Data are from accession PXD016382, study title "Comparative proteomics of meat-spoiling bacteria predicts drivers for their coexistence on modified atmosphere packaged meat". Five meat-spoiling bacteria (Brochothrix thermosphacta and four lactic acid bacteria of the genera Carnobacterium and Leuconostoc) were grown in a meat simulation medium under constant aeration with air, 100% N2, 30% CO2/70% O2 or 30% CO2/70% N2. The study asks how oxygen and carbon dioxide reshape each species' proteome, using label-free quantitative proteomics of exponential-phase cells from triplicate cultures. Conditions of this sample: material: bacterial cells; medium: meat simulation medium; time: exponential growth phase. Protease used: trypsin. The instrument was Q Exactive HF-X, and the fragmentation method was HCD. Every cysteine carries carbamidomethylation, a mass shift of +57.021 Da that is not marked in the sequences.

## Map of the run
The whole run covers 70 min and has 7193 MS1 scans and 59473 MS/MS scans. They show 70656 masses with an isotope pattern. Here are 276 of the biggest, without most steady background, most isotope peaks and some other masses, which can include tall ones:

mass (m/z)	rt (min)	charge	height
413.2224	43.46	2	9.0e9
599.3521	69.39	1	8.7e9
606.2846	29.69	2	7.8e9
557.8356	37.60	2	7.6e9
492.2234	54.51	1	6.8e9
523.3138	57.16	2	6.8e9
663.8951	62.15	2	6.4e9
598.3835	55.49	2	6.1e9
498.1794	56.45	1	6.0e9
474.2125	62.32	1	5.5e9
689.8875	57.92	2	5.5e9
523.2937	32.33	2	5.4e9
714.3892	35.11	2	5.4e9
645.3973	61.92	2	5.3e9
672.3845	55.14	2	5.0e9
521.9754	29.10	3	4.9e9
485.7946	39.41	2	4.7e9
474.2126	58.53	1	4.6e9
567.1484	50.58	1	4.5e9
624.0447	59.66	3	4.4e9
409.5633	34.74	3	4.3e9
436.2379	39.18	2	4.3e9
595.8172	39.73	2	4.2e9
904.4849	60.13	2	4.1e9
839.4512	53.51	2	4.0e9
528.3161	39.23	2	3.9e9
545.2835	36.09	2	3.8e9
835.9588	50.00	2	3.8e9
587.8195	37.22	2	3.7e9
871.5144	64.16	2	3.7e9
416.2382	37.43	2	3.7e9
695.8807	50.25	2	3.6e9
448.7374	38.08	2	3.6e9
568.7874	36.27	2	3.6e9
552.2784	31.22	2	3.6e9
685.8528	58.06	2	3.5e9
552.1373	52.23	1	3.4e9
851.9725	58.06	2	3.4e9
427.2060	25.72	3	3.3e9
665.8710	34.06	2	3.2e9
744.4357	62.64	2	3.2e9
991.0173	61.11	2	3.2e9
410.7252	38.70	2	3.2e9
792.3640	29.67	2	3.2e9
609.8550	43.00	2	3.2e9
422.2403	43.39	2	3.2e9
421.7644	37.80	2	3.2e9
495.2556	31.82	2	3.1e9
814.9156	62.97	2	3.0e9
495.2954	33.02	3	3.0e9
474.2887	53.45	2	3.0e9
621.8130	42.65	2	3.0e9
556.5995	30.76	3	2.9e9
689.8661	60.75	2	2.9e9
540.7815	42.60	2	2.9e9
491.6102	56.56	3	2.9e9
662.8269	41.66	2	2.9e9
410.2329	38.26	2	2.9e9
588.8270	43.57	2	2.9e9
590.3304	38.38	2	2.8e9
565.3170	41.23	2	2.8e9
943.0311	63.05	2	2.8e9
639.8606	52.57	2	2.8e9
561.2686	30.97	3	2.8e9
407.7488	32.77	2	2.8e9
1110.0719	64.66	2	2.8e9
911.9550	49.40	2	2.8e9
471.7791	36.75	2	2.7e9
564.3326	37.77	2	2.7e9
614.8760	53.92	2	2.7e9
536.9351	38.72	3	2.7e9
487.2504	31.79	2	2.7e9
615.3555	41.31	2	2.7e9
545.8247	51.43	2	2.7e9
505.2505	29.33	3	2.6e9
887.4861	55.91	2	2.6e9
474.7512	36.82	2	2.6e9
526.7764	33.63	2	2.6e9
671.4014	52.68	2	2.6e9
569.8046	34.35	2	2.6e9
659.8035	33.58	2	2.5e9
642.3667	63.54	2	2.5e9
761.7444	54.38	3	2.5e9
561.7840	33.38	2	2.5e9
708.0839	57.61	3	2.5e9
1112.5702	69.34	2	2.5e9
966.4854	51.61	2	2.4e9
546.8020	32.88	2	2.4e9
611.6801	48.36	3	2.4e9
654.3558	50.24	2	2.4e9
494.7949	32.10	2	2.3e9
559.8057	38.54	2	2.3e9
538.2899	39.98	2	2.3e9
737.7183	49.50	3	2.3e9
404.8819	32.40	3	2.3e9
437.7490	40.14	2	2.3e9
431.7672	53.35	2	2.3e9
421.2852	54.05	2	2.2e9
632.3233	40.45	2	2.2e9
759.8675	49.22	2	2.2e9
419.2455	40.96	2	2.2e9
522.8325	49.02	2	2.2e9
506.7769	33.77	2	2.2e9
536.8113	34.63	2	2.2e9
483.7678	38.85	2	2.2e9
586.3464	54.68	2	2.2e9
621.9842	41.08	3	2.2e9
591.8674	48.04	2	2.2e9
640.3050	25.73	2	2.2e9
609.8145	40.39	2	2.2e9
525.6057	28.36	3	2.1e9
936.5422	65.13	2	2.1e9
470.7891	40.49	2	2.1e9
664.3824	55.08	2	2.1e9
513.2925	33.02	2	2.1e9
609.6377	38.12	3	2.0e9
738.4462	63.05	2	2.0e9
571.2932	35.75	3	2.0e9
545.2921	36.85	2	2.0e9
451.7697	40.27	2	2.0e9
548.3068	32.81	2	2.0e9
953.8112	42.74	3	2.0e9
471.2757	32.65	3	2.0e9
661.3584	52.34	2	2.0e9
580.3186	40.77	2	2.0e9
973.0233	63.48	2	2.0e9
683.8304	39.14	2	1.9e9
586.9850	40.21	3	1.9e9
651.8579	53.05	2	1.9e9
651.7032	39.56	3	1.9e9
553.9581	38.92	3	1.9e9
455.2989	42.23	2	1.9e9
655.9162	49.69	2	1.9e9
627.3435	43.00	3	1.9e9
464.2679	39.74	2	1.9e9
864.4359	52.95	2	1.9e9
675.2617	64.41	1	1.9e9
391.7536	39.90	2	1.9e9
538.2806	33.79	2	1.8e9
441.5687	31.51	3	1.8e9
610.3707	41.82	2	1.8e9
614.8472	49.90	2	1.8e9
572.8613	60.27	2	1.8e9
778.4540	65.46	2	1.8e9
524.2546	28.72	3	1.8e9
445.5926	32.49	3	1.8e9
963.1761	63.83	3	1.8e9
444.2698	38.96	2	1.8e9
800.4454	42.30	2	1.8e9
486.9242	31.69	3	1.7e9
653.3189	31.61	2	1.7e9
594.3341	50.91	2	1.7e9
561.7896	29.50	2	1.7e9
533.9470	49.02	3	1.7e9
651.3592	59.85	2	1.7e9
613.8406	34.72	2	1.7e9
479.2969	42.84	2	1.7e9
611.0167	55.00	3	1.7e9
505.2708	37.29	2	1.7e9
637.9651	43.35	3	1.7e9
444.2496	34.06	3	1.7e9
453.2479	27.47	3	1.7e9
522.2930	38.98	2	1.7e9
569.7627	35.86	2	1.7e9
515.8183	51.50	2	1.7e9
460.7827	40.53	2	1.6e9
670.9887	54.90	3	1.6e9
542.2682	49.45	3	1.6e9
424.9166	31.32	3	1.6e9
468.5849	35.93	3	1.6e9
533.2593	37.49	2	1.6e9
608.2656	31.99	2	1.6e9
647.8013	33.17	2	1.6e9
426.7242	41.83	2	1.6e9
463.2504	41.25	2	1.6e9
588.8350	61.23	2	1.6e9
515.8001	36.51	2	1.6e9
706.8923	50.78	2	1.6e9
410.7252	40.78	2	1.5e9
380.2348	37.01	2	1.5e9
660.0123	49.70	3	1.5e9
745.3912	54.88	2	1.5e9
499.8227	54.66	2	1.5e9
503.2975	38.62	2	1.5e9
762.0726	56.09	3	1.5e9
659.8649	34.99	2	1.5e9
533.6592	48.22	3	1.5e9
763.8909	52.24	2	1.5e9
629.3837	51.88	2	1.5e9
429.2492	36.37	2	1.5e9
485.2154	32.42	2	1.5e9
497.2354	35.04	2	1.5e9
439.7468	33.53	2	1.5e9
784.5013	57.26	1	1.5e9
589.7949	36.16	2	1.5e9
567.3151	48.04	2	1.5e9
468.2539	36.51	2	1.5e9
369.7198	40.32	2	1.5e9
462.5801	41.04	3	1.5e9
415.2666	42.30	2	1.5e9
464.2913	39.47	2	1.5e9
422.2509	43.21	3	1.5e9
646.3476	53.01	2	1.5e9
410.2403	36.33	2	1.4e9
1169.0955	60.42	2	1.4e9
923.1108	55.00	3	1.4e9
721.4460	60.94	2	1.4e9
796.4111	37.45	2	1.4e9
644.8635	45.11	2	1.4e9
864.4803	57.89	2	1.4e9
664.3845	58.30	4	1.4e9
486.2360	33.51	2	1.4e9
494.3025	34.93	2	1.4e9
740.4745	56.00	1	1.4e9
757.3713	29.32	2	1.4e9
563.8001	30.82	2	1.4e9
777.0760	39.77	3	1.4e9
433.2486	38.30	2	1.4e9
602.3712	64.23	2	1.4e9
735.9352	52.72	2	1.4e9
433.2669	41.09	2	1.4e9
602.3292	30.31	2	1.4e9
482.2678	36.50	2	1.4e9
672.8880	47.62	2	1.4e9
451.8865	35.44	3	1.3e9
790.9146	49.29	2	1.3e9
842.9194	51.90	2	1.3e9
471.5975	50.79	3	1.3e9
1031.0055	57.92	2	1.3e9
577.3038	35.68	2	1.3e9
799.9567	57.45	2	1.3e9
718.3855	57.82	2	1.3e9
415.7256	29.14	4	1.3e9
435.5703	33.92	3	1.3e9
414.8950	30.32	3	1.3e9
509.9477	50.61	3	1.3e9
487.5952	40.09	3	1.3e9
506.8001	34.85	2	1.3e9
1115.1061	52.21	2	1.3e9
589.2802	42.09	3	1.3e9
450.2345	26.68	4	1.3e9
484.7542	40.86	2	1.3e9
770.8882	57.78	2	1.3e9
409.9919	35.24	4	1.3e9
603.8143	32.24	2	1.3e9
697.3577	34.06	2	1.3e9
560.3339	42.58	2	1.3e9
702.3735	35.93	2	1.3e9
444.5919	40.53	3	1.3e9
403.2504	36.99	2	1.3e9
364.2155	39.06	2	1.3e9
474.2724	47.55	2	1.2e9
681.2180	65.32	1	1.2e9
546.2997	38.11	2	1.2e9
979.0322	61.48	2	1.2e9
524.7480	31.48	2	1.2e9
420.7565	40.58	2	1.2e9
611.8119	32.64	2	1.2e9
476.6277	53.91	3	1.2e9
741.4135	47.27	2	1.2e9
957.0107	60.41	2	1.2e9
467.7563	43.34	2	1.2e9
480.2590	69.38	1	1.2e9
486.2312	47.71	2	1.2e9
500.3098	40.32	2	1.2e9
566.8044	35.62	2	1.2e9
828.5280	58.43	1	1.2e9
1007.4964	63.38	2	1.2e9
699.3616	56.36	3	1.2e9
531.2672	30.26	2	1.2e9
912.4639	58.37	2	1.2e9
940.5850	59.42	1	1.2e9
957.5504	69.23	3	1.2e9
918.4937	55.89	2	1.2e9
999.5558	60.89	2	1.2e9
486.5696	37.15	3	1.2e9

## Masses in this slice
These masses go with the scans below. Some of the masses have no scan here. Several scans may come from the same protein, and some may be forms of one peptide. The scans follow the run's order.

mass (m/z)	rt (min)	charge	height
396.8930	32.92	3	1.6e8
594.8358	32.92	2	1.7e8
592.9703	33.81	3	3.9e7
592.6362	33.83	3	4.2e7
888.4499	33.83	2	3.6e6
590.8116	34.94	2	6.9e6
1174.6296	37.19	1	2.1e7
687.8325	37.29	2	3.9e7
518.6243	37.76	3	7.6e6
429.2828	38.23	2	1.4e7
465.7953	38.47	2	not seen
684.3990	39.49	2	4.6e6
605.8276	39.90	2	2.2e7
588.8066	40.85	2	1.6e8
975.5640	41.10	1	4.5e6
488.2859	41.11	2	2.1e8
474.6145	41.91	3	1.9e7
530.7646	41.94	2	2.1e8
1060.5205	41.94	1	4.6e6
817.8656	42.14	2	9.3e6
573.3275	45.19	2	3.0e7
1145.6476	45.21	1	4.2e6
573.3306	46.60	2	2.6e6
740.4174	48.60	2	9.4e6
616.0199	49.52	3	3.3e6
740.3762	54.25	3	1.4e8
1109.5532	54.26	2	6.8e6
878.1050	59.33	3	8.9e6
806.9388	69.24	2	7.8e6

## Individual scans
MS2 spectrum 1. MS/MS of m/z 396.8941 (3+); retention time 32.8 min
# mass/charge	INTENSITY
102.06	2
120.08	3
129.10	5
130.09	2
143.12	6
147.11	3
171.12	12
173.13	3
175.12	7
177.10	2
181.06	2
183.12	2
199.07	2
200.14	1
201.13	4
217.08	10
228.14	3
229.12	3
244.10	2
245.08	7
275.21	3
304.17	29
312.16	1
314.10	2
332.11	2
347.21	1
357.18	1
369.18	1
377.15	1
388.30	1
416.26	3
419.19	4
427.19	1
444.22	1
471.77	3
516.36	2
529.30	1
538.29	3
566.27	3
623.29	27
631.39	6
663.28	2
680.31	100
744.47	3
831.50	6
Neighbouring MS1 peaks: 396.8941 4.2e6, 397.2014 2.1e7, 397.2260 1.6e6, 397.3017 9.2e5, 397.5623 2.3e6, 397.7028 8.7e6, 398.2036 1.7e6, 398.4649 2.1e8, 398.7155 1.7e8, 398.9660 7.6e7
Putative peptide: IDESIDQIKK - very high
Protein: Aminopeptidase (CKN69_01890, A0A2R7ZYV4)
Fragment annotation: y7 = 831.50, y5 = 631.39, y1-18 = 129.10, a2 = 201.13, y1 = 147.11, y9^2 = 538.29, y8-18^2 = 471.77, y2 = 275.21, y6 = 744.47, b2 = 229.12, y7^2 = 416.26, y1-17 = 130.09, imm(E) = 102.06, y4 = 516.36, b4-18 = 427.19, y3 = 388.30
Likely co-fragmented peptide: IGGFDER/2 at m/z 397.20, with b2 = 171.12, y1 = 175.12, b3 = 228.14, y2 = 304.17, y3 = 419.19, y4 = 566.27, y5 = 623.29, y6 = 680.31

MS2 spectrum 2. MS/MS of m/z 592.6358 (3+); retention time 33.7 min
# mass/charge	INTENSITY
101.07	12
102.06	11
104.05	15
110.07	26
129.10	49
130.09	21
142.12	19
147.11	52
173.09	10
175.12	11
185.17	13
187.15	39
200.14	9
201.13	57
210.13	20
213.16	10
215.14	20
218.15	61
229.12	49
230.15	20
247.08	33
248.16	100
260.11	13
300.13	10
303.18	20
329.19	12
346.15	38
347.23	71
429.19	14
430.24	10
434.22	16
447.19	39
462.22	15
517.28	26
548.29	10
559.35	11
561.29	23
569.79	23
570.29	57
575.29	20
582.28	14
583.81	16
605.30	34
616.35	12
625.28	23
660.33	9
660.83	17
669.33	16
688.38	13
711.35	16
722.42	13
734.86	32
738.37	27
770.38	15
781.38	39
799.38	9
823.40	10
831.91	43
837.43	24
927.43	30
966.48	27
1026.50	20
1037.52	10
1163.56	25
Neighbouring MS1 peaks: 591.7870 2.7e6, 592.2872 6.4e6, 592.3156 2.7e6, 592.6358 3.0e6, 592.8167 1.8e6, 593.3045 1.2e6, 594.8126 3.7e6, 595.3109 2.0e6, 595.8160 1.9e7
Putative peptide: LTGNQVHVTDYTNASR - very high
Protein: Glycerol kinase (glpK, A0A2R8A1Z2)
Fragment annotation: y15^2 = 831.91, y14^2 = 781.38, a2 = 187.15, y8 = 927.43, imm(H) = 110.07, y10 = 1163.56, y9 = 1026.50, b2 = 215.14, y6 = 711.35, y10^2 = 582.28, imm(Q) = 101.07, y1 = 175.12, y15-17^2 = 823.40, y5 = 548.29

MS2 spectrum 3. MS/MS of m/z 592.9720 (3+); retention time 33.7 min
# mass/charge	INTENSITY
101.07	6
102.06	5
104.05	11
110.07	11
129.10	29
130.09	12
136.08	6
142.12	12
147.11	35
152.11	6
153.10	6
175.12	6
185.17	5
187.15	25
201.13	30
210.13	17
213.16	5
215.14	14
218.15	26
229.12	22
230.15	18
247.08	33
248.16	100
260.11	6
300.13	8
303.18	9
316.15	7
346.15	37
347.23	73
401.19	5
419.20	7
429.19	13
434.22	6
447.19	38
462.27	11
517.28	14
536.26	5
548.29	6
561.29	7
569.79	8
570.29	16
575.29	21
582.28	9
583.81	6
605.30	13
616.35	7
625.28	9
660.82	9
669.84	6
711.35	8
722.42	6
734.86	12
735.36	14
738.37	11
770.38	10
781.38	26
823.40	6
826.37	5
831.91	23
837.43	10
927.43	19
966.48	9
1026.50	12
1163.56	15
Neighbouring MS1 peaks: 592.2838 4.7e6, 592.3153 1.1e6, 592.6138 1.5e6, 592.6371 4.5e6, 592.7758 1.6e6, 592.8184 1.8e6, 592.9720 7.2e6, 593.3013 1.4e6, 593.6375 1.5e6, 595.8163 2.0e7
Putative peptide: LTGNQVHVTDYTNASR isolated at M+1 - very high
Protein: Glycerol kinase (glpK, A0A2R8A1Z2)
Fragment annotation: y14^2 = 781.38, a2 = 187.15, y15^2 = 831.91, y8 = 927.43, y10 = 1163.56, b2 = 215.14, y9 = 1026.50, imm(H) = 110.07, y10^2 = 582.28, y6 = 711.35, y1 = 175.12, imm(Q) = 101.07, y5 = 548.29, y15-17^2 = 823.40, imm(Y) = 136.08, y7 = 826.37

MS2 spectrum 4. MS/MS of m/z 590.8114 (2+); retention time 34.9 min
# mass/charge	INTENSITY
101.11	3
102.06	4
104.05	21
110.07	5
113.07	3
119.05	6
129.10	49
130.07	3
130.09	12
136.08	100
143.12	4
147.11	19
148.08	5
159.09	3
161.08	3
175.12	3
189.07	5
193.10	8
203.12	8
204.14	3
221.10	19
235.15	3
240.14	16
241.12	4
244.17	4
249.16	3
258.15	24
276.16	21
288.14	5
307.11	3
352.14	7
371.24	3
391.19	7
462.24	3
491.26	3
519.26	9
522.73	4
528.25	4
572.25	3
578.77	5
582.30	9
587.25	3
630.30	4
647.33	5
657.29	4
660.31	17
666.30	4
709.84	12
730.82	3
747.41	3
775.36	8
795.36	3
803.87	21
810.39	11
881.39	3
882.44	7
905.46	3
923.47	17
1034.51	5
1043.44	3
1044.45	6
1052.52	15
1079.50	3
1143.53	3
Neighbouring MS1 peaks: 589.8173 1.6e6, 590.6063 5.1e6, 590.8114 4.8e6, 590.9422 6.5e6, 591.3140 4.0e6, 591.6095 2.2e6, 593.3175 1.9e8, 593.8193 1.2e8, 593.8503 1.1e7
Putative peptide: KELYQGWEK - very high
Protein: Glycerol kinase (glpK, A0A2R8A1Z2)
Fragment annotation: imm(Y) = 136.08, y1-18 = 129.10, b2 = 258.15, y2 = 276.16, y1 = 147.11, y7 = 923.47, b2-18 = 240.14, y8 = 1052.52, y1-17 = 130.09, y6 = 810.39, y4 = 519.26, parent-17^2 = 582.30, y5 = 647.33, b8 = 1034.51, imm(E) = 102.06, y5-17 = 630.30, b2-17 = 241.12, y3 = 462.24, b7 = 905.46, imm(W) = 159.09, b3 = 371.24, a1 = 101.11
Likely co-fragmented peptide: YGMVYIDRDEHDEK/3 at m/z 590.61, with b2 = 221.10, b3 = 352.14, y3 = 391.19, y4 = 528.25, y5 = 657.29

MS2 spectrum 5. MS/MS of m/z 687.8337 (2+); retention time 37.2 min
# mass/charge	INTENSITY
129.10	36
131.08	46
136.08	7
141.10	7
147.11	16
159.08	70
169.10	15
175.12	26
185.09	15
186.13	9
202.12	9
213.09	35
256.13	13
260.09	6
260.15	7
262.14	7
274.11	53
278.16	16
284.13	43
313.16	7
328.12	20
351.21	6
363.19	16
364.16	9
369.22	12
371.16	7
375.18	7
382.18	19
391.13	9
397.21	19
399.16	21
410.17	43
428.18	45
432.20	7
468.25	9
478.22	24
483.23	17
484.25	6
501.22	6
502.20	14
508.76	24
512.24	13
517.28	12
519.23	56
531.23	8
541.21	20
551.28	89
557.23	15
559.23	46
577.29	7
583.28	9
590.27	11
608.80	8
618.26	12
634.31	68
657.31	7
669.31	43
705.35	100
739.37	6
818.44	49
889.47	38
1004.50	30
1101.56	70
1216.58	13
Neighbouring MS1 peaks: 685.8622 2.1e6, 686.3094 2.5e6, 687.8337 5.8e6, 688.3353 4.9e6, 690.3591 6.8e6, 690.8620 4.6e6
Putative peptide: SADPDALAGVDTDK - very high
Protein: Aminopeptidase (CKN69_01890, A0A2R7ZYV4)
Fragment annotation: y7 = 705.35, y11^2 = 551.28, b2 = 159.08, y11 = 1101.56, y6 = 634.31, b3 = 274.11, y8 = 818.44, a2 = 131.08, internal ADP = 284.13, y9 = 889.47, y1-18 = 129.10, internal DP = 213.09, y10 = 1004.50, y4 = 478.22, internal ADPD = 399.16, internal DPD = 328.12, internal PDAL = 397.21, y3 = 363.19, y1 = 147.11, internal DP-28 = 185.09, b6 = 557.23, y12 = 1216.58, internal PDALA = 468.25, y12^2 = 608.80, y5 = 577.29, y2 = 262.14, b4 = 371.16

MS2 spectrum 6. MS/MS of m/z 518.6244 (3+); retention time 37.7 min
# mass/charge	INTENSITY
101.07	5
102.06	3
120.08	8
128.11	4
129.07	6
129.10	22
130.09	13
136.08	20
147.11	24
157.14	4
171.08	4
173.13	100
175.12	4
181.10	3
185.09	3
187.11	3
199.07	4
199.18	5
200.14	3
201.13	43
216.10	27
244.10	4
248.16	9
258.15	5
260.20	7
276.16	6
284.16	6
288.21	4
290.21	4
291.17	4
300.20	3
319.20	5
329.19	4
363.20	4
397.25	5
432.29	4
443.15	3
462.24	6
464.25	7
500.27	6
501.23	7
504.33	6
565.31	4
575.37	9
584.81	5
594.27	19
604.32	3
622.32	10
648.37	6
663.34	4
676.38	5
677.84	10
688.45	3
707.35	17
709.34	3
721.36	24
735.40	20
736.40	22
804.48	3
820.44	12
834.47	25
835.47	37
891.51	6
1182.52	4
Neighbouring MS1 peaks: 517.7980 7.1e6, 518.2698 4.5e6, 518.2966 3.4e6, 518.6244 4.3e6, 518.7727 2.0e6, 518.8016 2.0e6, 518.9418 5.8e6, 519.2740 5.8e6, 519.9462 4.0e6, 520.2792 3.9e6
Putative peptide: KYVLAIDQGTTSTR isolated at M+1 - high
Protein: Glycerol kinase (glpK, A0A2R8A1Z2)
Fragment annotation: imm(Y) = 136.08, y6 = 622.32, b5 = 575.37, y4 = 464.25, b4 = 504.33, imm(Q) = 101.07, y5 = 565.31, y1 = 175.12, y3 = 363.20, y6-18 = 604.32, b6 = 688.45

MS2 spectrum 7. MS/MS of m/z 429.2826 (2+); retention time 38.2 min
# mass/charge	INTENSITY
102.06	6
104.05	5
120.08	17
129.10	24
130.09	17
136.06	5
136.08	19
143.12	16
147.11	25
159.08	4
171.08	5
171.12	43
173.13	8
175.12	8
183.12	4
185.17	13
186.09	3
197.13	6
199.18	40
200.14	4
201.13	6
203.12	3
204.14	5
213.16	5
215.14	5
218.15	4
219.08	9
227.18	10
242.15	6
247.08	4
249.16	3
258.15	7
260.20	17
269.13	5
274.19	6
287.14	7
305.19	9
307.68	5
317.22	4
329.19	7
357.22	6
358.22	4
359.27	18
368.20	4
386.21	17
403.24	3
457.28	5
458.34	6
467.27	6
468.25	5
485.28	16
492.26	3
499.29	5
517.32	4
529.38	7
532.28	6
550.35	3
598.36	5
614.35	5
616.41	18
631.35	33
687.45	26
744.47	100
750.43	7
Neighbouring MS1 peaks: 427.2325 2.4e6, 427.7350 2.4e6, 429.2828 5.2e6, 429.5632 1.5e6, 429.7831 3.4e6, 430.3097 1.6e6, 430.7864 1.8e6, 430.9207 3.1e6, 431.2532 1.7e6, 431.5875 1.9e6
Putative peptide: IGASAVVLK - very high
Protein: Serine acetyltransferase (cysE, A0A2R7ZRL0)
Fragment annotation: y8 = 744.47, b2 = 171.12, y7 = 687.45, y1 = 147.11, y1-18 = 129.10, y6 = 616.41, y3 = 359.27, y2 = 260.20, y1-17 = 130.09, a2 = 143.12, internal VL-28 = 185.17, internal SAV = 258.15, y5 = 529.38, b4 = 329.19, internal GASA = 287.14, y4 = 458.34, internal SAVV = 357.22, b3 = 242.15, b7 = 598.36, internal VL = 213.16, b6 = 499.29, internal AS = 159.08

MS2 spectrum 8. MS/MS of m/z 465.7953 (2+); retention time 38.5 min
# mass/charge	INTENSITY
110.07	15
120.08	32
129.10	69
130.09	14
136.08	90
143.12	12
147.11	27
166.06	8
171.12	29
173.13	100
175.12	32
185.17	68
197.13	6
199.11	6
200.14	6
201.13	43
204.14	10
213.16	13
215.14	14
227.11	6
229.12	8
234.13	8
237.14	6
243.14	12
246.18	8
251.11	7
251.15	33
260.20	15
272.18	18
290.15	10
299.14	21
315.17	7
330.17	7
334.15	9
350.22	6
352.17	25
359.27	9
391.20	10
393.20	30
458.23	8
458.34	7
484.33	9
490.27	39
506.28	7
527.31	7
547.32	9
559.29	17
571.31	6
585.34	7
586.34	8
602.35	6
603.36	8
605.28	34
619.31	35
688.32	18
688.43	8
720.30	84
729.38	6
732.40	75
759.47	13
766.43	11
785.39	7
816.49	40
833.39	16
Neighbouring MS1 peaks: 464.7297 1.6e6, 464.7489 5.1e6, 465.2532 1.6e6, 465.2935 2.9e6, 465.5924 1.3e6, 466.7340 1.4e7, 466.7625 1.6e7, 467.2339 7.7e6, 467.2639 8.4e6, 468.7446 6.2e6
Putative peptide: LGATEVIVK isolated at M+1 - high
Protein: Aminopeptidase (CKN69_01890, A0A2R7ZYV4)
Fragment annotation: y1-18 = 129.10, y8 = 816.49, b2 = 171.12, y1 = 147.11, y1-17 = 130.09, y7 = 759.47, a2 = 143.12, y3 = 359.27, y2 = 246.18, y6 = 688.43, y4 = 458.34

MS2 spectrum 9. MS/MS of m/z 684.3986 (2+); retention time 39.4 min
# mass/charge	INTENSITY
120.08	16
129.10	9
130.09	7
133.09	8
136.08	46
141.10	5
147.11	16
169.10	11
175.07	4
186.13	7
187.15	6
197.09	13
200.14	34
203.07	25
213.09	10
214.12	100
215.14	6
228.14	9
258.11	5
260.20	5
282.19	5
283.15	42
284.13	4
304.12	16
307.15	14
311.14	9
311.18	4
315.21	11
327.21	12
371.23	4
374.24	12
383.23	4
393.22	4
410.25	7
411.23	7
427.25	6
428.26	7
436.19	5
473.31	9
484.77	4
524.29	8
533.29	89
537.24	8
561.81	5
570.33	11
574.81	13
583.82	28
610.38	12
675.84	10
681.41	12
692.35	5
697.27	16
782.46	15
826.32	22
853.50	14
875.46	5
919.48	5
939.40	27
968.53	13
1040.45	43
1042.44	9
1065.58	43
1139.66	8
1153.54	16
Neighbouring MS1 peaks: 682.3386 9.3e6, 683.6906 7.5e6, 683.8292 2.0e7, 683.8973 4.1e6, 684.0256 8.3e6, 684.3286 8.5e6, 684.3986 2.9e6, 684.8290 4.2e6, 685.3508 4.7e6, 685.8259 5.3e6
Putative peptide: NIPANTTAVGIPAK isolated at M+1 - very low; alternatively STINDVKHVNIK - very low
Protein: Serine acetyltransferase (cysE, A0A2R7ZRL0), if the peptide is right
Fragment annotation for the first candidate: a2 = 200.14, y1 = 147.11, y12^2 = 570.33, y3 = 315.21, b2 = 228.14, y1-18 = 129.10, y12 = 1139.66, y1-17 = 130.09, y12-17^2 = 561.81

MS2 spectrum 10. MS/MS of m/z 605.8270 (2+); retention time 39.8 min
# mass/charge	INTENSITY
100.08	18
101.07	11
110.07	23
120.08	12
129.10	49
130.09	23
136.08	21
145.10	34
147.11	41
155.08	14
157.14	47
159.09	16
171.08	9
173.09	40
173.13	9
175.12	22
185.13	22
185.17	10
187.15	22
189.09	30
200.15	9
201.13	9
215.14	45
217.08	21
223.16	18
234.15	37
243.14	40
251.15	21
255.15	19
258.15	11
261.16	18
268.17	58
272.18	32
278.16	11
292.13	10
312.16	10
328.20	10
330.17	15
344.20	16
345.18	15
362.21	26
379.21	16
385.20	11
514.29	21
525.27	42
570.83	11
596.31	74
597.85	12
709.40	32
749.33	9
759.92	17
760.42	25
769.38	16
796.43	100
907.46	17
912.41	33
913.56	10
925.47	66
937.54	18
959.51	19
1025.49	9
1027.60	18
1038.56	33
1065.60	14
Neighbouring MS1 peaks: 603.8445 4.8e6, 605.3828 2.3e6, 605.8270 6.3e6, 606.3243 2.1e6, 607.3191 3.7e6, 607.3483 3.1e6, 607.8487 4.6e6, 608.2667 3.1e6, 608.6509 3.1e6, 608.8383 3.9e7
Putative peptide: ATLESIAYQSK - very high
Protein: Glycerol kinase (glpK, A0A2R8A1Z2)
Fragment annotation: y7 = 796.43, y5 = 596.31, y8 = 925.47, b3-18 = 268.17, y1-18 = 129.10, internal IA-28 = 157.14, internal TL = 215.14, y4 = 525.27, y1 = 147.11, internal LE = 243.14, b2 = 173.09, y2 = 234.15, a2 = 145.10, y9 = 1038.56, y6 = 709.40, internal ES-28 = 189.09, y3 = 362.21, y1-17 = 130.09, internal IA = 185.13, internal TL-28 = 187.15, internal ES = 217.08, imm(Y) = 136.08, y8-18 = 907.46, y3-18 = 344.20, y3-17 = 345.18, internal LES = 330.17, b2-18 = 155.08, imm(Q) = 101.07, internal LES-18 = 312.16, internal YQ = 292.13, internal SI = 201.13, internal SI-28 = 173.13

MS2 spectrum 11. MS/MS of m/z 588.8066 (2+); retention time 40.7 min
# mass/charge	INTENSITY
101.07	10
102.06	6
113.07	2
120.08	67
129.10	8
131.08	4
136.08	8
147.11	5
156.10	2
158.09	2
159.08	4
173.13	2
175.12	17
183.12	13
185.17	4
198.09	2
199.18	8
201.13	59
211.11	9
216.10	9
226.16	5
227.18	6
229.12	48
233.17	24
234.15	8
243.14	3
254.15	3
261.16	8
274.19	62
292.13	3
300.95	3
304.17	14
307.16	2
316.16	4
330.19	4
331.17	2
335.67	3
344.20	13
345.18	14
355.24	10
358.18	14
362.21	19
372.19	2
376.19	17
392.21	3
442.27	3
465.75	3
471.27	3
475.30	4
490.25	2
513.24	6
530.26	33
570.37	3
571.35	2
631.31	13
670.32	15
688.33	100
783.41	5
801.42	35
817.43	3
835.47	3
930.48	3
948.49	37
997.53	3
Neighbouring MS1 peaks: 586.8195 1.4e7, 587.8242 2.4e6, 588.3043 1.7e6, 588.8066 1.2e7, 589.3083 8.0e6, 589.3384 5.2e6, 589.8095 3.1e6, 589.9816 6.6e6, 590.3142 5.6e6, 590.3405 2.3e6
Putative peptide: EVFLGTPEER - very high
Protein: Aminopeptidase (CKN69_01890, A0A2R7ZYV4)
Fragment annotation: y6 = 688.33, imm(F) = 120.08, a2 = 201.13, b2 = 229.12, y8 = 948.49, y7 = 801.42, y4 = 530.26, internal FL-28 = 233.17, b3 = 376.19, y1 = 175.12, y6-18 = 670.32, y2 = 304.17, b3-18 = 358.18, y5 = 631.31, b2-18 = 211.11, internal FL = 261.16, a1 = 102.06, y4-17 = 513.24, y7-18 = 783.41, internal GT = 159.08, internal GT-28 = 131.08, y6-18^2 = 335.67, y8-18 = 930.48, y8-18^2 = 465.75, y7-18^2 = 392.21, b4-18 = 471.27, y5-18^2 = 307.16, y1-17 = 158.09

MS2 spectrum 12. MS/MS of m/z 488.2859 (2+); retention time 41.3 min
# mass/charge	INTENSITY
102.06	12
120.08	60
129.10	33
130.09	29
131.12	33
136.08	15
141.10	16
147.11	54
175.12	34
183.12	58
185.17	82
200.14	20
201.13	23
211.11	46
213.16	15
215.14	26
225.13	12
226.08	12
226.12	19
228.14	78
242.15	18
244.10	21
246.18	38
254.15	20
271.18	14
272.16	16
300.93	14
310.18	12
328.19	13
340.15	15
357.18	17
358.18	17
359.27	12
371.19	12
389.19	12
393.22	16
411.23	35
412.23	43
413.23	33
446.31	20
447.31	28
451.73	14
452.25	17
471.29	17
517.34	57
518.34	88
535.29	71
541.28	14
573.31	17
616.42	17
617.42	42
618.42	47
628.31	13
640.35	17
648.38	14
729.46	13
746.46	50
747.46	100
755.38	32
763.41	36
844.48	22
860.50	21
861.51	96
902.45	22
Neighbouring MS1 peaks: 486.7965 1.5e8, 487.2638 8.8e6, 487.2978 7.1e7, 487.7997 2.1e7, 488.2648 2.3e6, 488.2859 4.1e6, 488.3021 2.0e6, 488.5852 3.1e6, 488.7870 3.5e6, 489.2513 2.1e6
Putative peptide: LVDIPQYK - very high
Protein: Aminopeptidase (CKN69_01890, A0A2R7ZYV4)
Fragment annotation: a2 = 185.17, y4 = 535.29, y1 = 147.11, y6 = 763.41, y1-18 = 129.10, y1-17 = 130.09, b2 = 213.16, imm(Y) = 136.08, y5 = 648.38, b3 = 328.19, y2 = 310.18

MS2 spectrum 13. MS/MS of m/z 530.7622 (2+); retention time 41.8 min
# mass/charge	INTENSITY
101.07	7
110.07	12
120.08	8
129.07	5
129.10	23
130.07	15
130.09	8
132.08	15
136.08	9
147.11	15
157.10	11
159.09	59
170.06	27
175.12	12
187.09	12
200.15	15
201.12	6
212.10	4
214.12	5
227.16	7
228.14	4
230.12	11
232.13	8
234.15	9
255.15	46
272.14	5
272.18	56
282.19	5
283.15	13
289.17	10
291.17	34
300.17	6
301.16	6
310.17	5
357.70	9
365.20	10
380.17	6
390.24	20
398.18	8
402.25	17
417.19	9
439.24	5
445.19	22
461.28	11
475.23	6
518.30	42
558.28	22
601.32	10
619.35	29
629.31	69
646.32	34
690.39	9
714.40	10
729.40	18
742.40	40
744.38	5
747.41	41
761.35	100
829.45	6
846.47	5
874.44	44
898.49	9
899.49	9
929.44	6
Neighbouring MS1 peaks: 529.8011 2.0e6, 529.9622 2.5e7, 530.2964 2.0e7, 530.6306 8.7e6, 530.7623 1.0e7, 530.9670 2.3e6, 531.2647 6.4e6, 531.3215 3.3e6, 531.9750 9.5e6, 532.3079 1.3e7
Putative peptide: WLDDEINR - very high
Protein: Aminopeptidase (CKN69_01890, A0A2R7ZYV4)
Fragment annotation: y6 = 761.35, imm(W) = 159.09, a2 = 272.18, y7 = 874.44, y5 = 646.32, y3 = 402.25, y1 = 175.12, y2 = 289.17, b2 = 300.17, y2-17 = 272.14

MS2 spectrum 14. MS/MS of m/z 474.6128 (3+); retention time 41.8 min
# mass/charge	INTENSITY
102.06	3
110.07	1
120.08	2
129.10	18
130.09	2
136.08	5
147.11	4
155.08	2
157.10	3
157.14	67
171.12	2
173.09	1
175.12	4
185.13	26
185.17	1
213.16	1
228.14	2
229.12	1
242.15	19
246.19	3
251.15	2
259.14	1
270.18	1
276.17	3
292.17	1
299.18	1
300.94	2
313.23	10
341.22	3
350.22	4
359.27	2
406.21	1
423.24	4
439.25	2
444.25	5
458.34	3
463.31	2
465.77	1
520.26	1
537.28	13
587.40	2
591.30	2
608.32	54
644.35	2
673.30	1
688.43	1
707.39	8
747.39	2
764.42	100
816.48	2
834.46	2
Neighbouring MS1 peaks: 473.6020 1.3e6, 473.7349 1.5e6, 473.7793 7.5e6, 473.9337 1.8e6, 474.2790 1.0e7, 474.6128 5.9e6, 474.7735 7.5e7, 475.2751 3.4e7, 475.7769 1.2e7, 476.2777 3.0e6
Putative peptide: EAYKLGATEVIVK isolated at M+1 - high
Protein: Aminopeptidase (CKN69_01890, A0A2R7ZYV4)
Fragment annotation: y1-18 = 129.10, imm(Y) = 136.08, y1 = 147.11, y2 = 246.19, y4 = 458.34, a1 = 102.06, y3 = 359.27, y8 = 816.48, y1-17 = 130.09, b6-18 = 644.35, y6 = 688.43, a2 = 173.09

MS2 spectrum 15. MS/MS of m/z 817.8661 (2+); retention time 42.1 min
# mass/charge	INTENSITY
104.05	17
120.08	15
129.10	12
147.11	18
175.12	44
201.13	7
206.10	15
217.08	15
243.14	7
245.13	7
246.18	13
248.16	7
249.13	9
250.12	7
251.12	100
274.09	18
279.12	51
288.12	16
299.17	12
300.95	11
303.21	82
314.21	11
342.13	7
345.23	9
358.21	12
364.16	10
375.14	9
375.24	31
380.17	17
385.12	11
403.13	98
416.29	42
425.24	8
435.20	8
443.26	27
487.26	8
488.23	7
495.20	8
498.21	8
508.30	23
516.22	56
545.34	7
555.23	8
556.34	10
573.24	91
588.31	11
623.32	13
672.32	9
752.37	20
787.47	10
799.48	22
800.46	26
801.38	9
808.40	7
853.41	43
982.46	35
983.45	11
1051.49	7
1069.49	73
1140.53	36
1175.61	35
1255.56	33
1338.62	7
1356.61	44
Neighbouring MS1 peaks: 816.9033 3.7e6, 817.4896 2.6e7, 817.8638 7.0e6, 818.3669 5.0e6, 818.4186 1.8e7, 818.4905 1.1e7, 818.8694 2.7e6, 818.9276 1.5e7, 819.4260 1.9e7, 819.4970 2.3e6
Putative peptide: MFTDASETEDYAVR - very high
Protein: Glycerol kinase (glpK, A0A2R8A1Z2)
Fragment annotation: a2 = 251.12, y9 = 1069.49, b2 = 279.12, y1 = 175.12, y12 = 1356.61, y7 = 853.41, y10 = 1140.53, y8 = 982.46, y11 = 1255.56, y4 = 508.30, y6 = 752.37, imm(M) = 104.05, b3 = 380.17, internal TDA = 288.12, internal TD = 217.08, imm(F) = 120.08, y5 = 623.32, internal FTD = 364.16, internal FT = 249.13, y3 = 345.23, internal FTDA = 435.20, b4 = 495.20, y9-18 = 1051.49

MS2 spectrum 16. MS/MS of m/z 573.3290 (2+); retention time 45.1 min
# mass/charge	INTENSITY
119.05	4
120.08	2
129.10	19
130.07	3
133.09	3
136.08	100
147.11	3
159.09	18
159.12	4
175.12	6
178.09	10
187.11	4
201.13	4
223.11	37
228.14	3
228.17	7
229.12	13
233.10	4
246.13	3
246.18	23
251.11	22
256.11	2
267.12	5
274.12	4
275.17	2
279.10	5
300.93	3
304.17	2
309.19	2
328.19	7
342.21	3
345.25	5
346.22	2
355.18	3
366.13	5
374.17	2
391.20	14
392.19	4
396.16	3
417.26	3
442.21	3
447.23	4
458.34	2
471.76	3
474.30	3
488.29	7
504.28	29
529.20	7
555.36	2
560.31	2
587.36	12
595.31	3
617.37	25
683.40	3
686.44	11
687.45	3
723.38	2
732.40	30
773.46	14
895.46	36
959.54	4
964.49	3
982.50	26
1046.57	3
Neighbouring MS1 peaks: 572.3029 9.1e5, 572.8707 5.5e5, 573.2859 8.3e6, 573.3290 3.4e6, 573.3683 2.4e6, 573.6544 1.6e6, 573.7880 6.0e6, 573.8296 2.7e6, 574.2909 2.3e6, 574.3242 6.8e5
Putative peptide: VSWSVVAAAGAK - high
Protein: Aminopeptidase (CKN69_01890, A0A2R7ZYV4)
Fragment annotation: y1-18 = 129.10, imm(W) = 159.09, y9 = 773.46, y7 = 587.36, y8 = 686.44, y6 = 488.29, y10 = 959.54, a2 = 159.12, y2-17 = 201.13, b2 = 187.11, b3-18 = 355.18, y1 = 147.11, y10-17^2 = 471.76, y11 = 1046.57, b4-18 = 442.21, y4 = 346.22, y3 = 275.17

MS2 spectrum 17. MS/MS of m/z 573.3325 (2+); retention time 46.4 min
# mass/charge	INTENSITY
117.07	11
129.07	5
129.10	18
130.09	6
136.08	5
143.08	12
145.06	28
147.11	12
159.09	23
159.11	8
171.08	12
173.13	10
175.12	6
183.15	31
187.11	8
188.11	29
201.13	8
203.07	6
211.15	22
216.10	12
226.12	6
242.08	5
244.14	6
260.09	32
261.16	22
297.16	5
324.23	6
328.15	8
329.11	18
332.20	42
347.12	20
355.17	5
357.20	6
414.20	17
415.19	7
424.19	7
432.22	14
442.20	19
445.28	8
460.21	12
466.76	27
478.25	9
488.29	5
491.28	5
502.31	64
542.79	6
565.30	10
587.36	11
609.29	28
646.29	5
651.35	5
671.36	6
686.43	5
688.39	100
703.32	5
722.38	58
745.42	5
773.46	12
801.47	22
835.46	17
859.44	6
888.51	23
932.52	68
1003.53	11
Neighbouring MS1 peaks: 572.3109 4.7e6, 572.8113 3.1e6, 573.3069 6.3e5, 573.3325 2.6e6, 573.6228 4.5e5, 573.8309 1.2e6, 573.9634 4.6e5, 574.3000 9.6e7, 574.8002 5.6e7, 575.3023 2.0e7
The same precursor as scan 16. Recurring here: that scan's b2, y1, y6, y7, y8 and y9.
Putative peptide: VSWSVVAAAGAK - high
Protein: Aminopeptidase (CKN69_01890, A0A2R7ZYV4)
Fragment annotation: imm(W) = 159.09, y1-18 = 129.10, y9 = 773.46, y1 = 147.11, y7 = 587.36, y2-17 = 201.13, a2 = 159.11, b2 = 187.11, y1-17 = 130.09, y8 = 686.43, y6 = 488.29
Likely co-fragmented peptide: SGDSLWGIANK/2 at m/z 574.30, with b2 = 145.06, b3 = 260.09, y2 = 261.16, y3 = 332.20, b4 = 347.12, y4 = 445.28, b5 = 460.21, y5 = 502.31, b6 = 646.29, y6 = 688.39, b7 = 703.32, y7 = 801.47, y8 = 888.51, y9 = 1003.53

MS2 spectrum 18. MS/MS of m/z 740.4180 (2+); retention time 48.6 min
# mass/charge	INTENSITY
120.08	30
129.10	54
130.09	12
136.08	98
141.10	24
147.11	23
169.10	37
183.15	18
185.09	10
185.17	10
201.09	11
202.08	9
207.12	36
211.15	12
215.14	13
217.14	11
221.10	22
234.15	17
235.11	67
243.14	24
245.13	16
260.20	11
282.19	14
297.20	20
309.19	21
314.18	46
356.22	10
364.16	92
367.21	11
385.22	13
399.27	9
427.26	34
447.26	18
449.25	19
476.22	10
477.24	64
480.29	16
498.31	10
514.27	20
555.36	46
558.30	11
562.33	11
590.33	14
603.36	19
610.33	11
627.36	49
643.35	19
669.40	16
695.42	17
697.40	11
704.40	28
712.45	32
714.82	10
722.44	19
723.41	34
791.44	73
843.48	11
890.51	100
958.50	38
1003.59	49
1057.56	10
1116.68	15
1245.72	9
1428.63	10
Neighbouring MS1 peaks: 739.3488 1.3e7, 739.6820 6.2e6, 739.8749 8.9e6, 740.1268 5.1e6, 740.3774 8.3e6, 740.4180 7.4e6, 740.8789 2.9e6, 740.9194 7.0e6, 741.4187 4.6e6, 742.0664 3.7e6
Putative peptide: YAELIVSTGVNVSK - very high
Protein: Aminopeptidase (CKN69_01890, A0A2R7ZYV4)
Fragment annotation: y9 = 890.51, imm(Y) = 136.08, b3 = 364.16, y8 = 791.44, b2 = 235.11, b4 = 477.24, y1-18 = 129.10, y10 = 1003.59, internal AEL = 314.18, a2 = 207.12, y7 = 704.40, internal EL = 243.14, y1 = 147.11, y6 = 603.36, a4 = 449.25, y4 = 447.26, y2 = 234.15, y11 = 1116.68, b5 = 590.33, internal EL-28 = 215.14, y1-17 = 130.09, a5 = 562.33, internal AE = 201.09, internal ELI = 356.22, y12 = 1245.72

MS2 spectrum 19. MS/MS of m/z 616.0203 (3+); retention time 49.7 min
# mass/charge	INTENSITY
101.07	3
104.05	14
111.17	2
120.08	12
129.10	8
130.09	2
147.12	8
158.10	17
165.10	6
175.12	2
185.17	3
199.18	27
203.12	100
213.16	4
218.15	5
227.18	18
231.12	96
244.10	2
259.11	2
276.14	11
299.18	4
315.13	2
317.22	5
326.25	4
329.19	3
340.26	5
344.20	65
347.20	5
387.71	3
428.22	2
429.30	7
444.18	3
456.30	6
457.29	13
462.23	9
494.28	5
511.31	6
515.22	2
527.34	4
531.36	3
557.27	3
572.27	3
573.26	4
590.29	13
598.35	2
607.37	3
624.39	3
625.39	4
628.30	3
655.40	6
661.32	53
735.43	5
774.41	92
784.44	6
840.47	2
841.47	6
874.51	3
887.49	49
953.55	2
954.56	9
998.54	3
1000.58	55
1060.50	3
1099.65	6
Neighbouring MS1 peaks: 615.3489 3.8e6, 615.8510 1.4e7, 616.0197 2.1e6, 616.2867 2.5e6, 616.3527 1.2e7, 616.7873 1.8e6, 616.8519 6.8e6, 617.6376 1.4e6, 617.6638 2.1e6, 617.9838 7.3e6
Putative peptide: GHTVVLQIDVEQAPLAR - high
Protein: Aminopeptidase (CKN69_01890, A0A2R7ZYV4)
Fragment annotation: y4 = 456.30, y6 = 655.40, y7 = 784.44, b5 = 494.28, b7 = 735.43, y5 = 527.34, y9 = 998.54, imm(Q) = 101.07, y1 = 175.12
Likely co-fragmented peptide: MVLILAQDEAK/2 at m/z 615.85, with y1 = 147.12, y2 = 218.15, b2 = 231.12, b3 = 344.20, y3 = 347.20, b4 = 457.29, y4 = 462.23, y5 = 590.29, y6 = 661.32, y7 = 774.41, y8 = 887.49, y9 = 1000.58, y10 = 1099.65

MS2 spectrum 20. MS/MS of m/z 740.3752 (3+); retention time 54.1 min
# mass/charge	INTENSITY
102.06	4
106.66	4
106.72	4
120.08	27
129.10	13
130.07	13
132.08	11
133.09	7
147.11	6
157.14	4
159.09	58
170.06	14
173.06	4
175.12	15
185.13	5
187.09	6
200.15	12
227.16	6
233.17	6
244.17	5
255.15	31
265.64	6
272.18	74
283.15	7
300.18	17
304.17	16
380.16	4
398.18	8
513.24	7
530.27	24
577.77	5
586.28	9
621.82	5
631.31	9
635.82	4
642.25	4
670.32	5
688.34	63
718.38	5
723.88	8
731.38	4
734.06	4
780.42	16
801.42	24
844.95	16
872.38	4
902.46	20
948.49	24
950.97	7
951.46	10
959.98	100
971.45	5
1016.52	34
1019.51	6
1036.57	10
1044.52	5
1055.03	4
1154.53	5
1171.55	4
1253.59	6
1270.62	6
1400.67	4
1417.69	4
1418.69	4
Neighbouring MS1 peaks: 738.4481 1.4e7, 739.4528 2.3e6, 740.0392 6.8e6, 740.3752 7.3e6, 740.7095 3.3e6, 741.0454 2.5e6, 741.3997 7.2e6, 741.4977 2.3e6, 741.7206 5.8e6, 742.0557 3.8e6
Putative peptide: WLDDEINREVFLGTPEER isolated at M+1 - very high
Protein: Aminopeptidase (CKN69_01890, A0A2R7ZYV4)
Fragment annotation: y16^2 = 959.98, a2 = 272.18, y6 = 688.34, imm(W) = 159.09, y17^2 = 1016.52, imm(F) = 120.08, y7 = 801.42, y4 = 530.27, y8 = 948.49, y15^2 = 902.46, b2 = 300.18, y13^2 = 780.42, y14^2 = 844.95, y2 = 304.17, y1 = 175.12, y16-17^2 = 951.46, b9^2 = 586.28, y5 = 631.31, y12^2 = 723.88, y4-17 = 513.24, y16-18^2 = 950.97, b10 = 1270.62, y4^2 = 265.64, b10-17 = 1253.59, b9-17 = 1154.53, y6-18 = 670.32, b9-17^2 = 577.77, b9 = 1171.55, imm(E) = 102.06, b11 iso1 = 1418.69, b11 = 1417.69, b10^2 = 635.82, b11-17 = 1400.67

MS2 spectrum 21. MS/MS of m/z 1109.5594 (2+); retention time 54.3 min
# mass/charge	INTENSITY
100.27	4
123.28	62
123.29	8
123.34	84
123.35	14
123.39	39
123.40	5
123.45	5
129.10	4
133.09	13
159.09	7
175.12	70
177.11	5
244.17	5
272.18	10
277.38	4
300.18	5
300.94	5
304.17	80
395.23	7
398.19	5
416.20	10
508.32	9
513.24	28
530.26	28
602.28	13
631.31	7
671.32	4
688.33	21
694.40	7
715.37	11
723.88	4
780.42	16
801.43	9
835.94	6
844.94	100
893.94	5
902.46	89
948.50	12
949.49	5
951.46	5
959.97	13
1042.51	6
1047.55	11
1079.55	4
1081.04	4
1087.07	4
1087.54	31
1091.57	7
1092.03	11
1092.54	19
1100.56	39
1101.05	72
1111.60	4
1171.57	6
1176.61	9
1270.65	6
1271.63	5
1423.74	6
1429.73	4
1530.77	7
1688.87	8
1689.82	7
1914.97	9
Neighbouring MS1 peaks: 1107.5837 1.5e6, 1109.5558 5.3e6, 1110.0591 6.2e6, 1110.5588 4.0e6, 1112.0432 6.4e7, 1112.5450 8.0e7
Against scan 11, this peptide measures about 1041.51 Da heavier. Recurring here: that scan's y1, y2, y4, y5, y6, y7 and y8.
Putative peptide: WLDDEINREVFLGTPEER - very high
Protein: Aminopeptidase (CKN69_01890, A0A2R7ZYV4)
Fragment annotation: y14^2 = 844.94, y15^2 = 902.46, y2 = 304.17, parent-17^2 = 1101.05, y1 = 175.12, parent-18^2 = 1100.56, y4-17 = 513.24, y4 = 530.26, y6 = 688.33, y13^2 = 780.42, y16^2 = 959.97, y8 = 948.50, y12-17^2 = 715.37, y9 = 1047.55, a2 = 272.18, b16 = 1914.97, y7 = 801.43, y10 = 1176.61, y14 = 1688.87, b12 = 1530.77, y5 = 631.31, imm(W) = 159.09, y14-18^2 = 835.94, b9 = 1171.57, b8 = 1042.51, y15-17^2 = 893.94, y16-17^2 = 951.46, b2 = 300.18, y12-17 = 1429.73, y12^2 = 723.88, y6-17 = 671.32

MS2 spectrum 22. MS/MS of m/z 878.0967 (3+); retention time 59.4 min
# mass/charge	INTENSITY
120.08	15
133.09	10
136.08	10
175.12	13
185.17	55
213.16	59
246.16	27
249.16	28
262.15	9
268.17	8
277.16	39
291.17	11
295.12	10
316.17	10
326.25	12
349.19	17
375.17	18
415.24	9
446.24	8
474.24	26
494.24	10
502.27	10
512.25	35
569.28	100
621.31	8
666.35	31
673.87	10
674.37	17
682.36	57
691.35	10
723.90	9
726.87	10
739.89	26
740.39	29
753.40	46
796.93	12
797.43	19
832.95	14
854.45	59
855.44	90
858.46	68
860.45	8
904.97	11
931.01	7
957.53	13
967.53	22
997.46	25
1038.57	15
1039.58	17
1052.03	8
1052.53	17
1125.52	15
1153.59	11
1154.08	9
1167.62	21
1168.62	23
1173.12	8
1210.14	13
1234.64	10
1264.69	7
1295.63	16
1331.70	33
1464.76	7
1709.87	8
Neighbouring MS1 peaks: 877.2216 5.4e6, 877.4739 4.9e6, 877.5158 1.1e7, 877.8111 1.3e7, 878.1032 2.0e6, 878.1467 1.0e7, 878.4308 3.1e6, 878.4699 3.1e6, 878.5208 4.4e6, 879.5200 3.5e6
Putative peptide: AGSTGGVYMVPAFVGLGAPHWDTDAR - high
Protein: Glycerol kinase (glpK, A0A2R8A1Z2)
Fragment annotation: y16^2 = 855.44, b7-18 = 512.25, y2 = 246.16, y8 = 997.46, y19^2 iso1 = 1052.53, y12 = 1295.63, y10 = 1125.52, imm(F) = 120.08, y1 = 175.12, y17^2 = 904.97, imm(Y) = 136.08, y16 = 1709.87, y19^2 = 1052.03
Likely co-fragmented peptide: YIFPGGYVPGVAEMVR/2 at m/z 877.96, with b2 = 277.16, y8 = 858.46, y9 = 957.53, y12 = 1234.64, y13 = 1331.70

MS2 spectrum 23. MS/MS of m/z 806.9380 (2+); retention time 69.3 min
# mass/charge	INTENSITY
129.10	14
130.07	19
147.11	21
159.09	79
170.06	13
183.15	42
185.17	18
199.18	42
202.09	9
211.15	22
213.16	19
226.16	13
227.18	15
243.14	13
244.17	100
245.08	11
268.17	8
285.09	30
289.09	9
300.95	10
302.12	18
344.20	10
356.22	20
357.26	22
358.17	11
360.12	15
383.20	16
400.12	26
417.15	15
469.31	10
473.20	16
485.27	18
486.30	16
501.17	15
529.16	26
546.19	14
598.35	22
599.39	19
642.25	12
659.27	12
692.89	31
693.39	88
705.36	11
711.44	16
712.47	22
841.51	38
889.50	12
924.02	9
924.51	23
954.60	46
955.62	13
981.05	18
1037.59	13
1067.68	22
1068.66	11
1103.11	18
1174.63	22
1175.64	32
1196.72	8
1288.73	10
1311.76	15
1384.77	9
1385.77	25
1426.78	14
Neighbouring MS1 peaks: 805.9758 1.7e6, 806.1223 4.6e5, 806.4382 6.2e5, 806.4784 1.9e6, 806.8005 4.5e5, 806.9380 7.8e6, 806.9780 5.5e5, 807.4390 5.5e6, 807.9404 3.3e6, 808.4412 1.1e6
Putative peptide: WDDELLELLEIPK - very high
Protein: Glycerol kinase (glpK, A0A2R8A1Z2)
Fragment annotation: y2 = 244.17, imm(W) = 159.09, y8 = 954.60, y7 = 841.51, y3 = 357.26, y6 = 712.47, y9 = 1067.68, y1 = 147.11, internal ELL = 356.22, y5 = 599.39, b2 = 302.12, internal ELLE = 485.27, y4 = 486.30, b3 = 417.15, y11 = 1311.76, b4 = 546.19, y1-18 = 129.10, y12 = 1426.78, y2-18 = 226.16, b5 = 659.27, internal DEL = 358.17, internal LLEL = 469.31, y10 = 1196.72

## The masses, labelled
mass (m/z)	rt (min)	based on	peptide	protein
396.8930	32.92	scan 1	IDESIDQIKK	Aminopeptidase (A0A2R7ZYV4)
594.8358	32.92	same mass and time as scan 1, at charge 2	IDESIDQIKK	Aminopeptidase (A0A2R7ZYV4)
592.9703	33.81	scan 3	LTGNQVHVTDYTNASR isolated at M+1	glpK
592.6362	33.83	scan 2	LTGNQVHVTDYTNASR	glpK
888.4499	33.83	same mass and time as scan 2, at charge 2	LTGNQVHVTDYTNASR	glpK
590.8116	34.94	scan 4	KELYQGWEK	glpK
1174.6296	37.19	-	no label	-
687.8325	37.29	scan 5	SADPDALAGVDTDK	Aminopeptidase (A0A2R7ZYV4)
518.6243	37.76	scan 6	KYVLAIDQGTTSTR isolated at M+1	glpK
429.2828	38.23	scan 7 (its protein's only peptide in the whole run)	IGASAVVLK	cysE (rests on one peptide)
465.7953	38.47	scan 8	LGATEVIVK isolated at M+1	Aminopeptidase (A0A2R7ZYV4)
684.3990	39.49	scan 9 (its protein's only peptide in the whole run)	NIPANTTAVGIPAK isolated at M+1 (only a guess)	cysE, if the peptide is right (rests on one peptide)
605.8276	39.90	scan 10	ATLESIAYQSK	glpK
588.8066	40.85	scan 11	EVFLGTPEER	Aminopeptidase (A0A2R7ZYV4)
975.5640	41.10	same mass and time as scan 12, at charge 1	LVDIPQYK	Aminopeptidase (A0A2R7ZYV4)
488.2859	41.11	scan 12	LVDIPQYK	Aminopeptidase (A0A2R7ZYV4)
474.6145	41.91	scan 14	EAYKLGATEVIVK isolated at M+1	Aminopeptidase (A0A2R7ZYV4)
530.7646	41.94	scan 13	WLDDEINR	Aminopeptidase (A0A2R7ZYV4)
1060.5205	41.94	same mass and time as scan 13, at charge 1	WLDDEINR	Aminopeptidase (A0A2R7ZYV4)
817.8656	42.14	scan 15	MFTDASETEDYAVR	glpK
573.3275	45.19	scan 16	VSWSVVAAAGAK	Aminopeptidase (A0A2R7ZYV4)
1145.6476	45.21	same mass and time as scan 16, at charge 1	VSWSVVAAAGAK	Aminopeptidase (A0A2R7ZYV4)
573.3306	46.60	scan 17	VSWSVVAAAGAK	Aminopeptidase (A0A2R7ZYV4)
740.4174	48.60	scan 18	YAELIVSTGVNVSK	Aminopeptidase (A0A2R7ZYV4)
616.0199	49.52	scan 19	GHTVVLQIDVEQAPLAR	Aminopeptidase (A0A2R7ZYV4)
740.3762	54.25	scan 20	WLDDEINREVFLGTPEER isolated at M+1	Aminopeptidase (A0A2R7ZYV4)
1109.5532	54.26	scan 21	WLDDEINREVFLGTPEER	Aminopeptidase (A0A2R7ZYV4)
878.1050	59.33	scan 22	AGSTGGVYMVPAFVGLGAPHWDTDAR	glpK
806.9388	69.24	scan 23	WDDELLELLEIPK	glpK

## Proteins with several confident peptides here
- Scans 1, 5, 8, 11, 12, 13, 14, 16, 17, 18, 19, 20 and 21: 11 peptides of Aminopeptidase (CKN69_01890, A0A2R7ZYV4). These scans cover residues 13-43, 48-96, 105-118 and 142-153 of its 412 residues.
- Scans 2, 3, 4, 6, 10, 15, 22 and 23: 7 peptides of Glycerol kinase (glpK, A0A2R8A1Z2). These scans cover residues 4-17, 173-188, 199-211, 322-361, 379-389 and 480-488 of its 500 residues.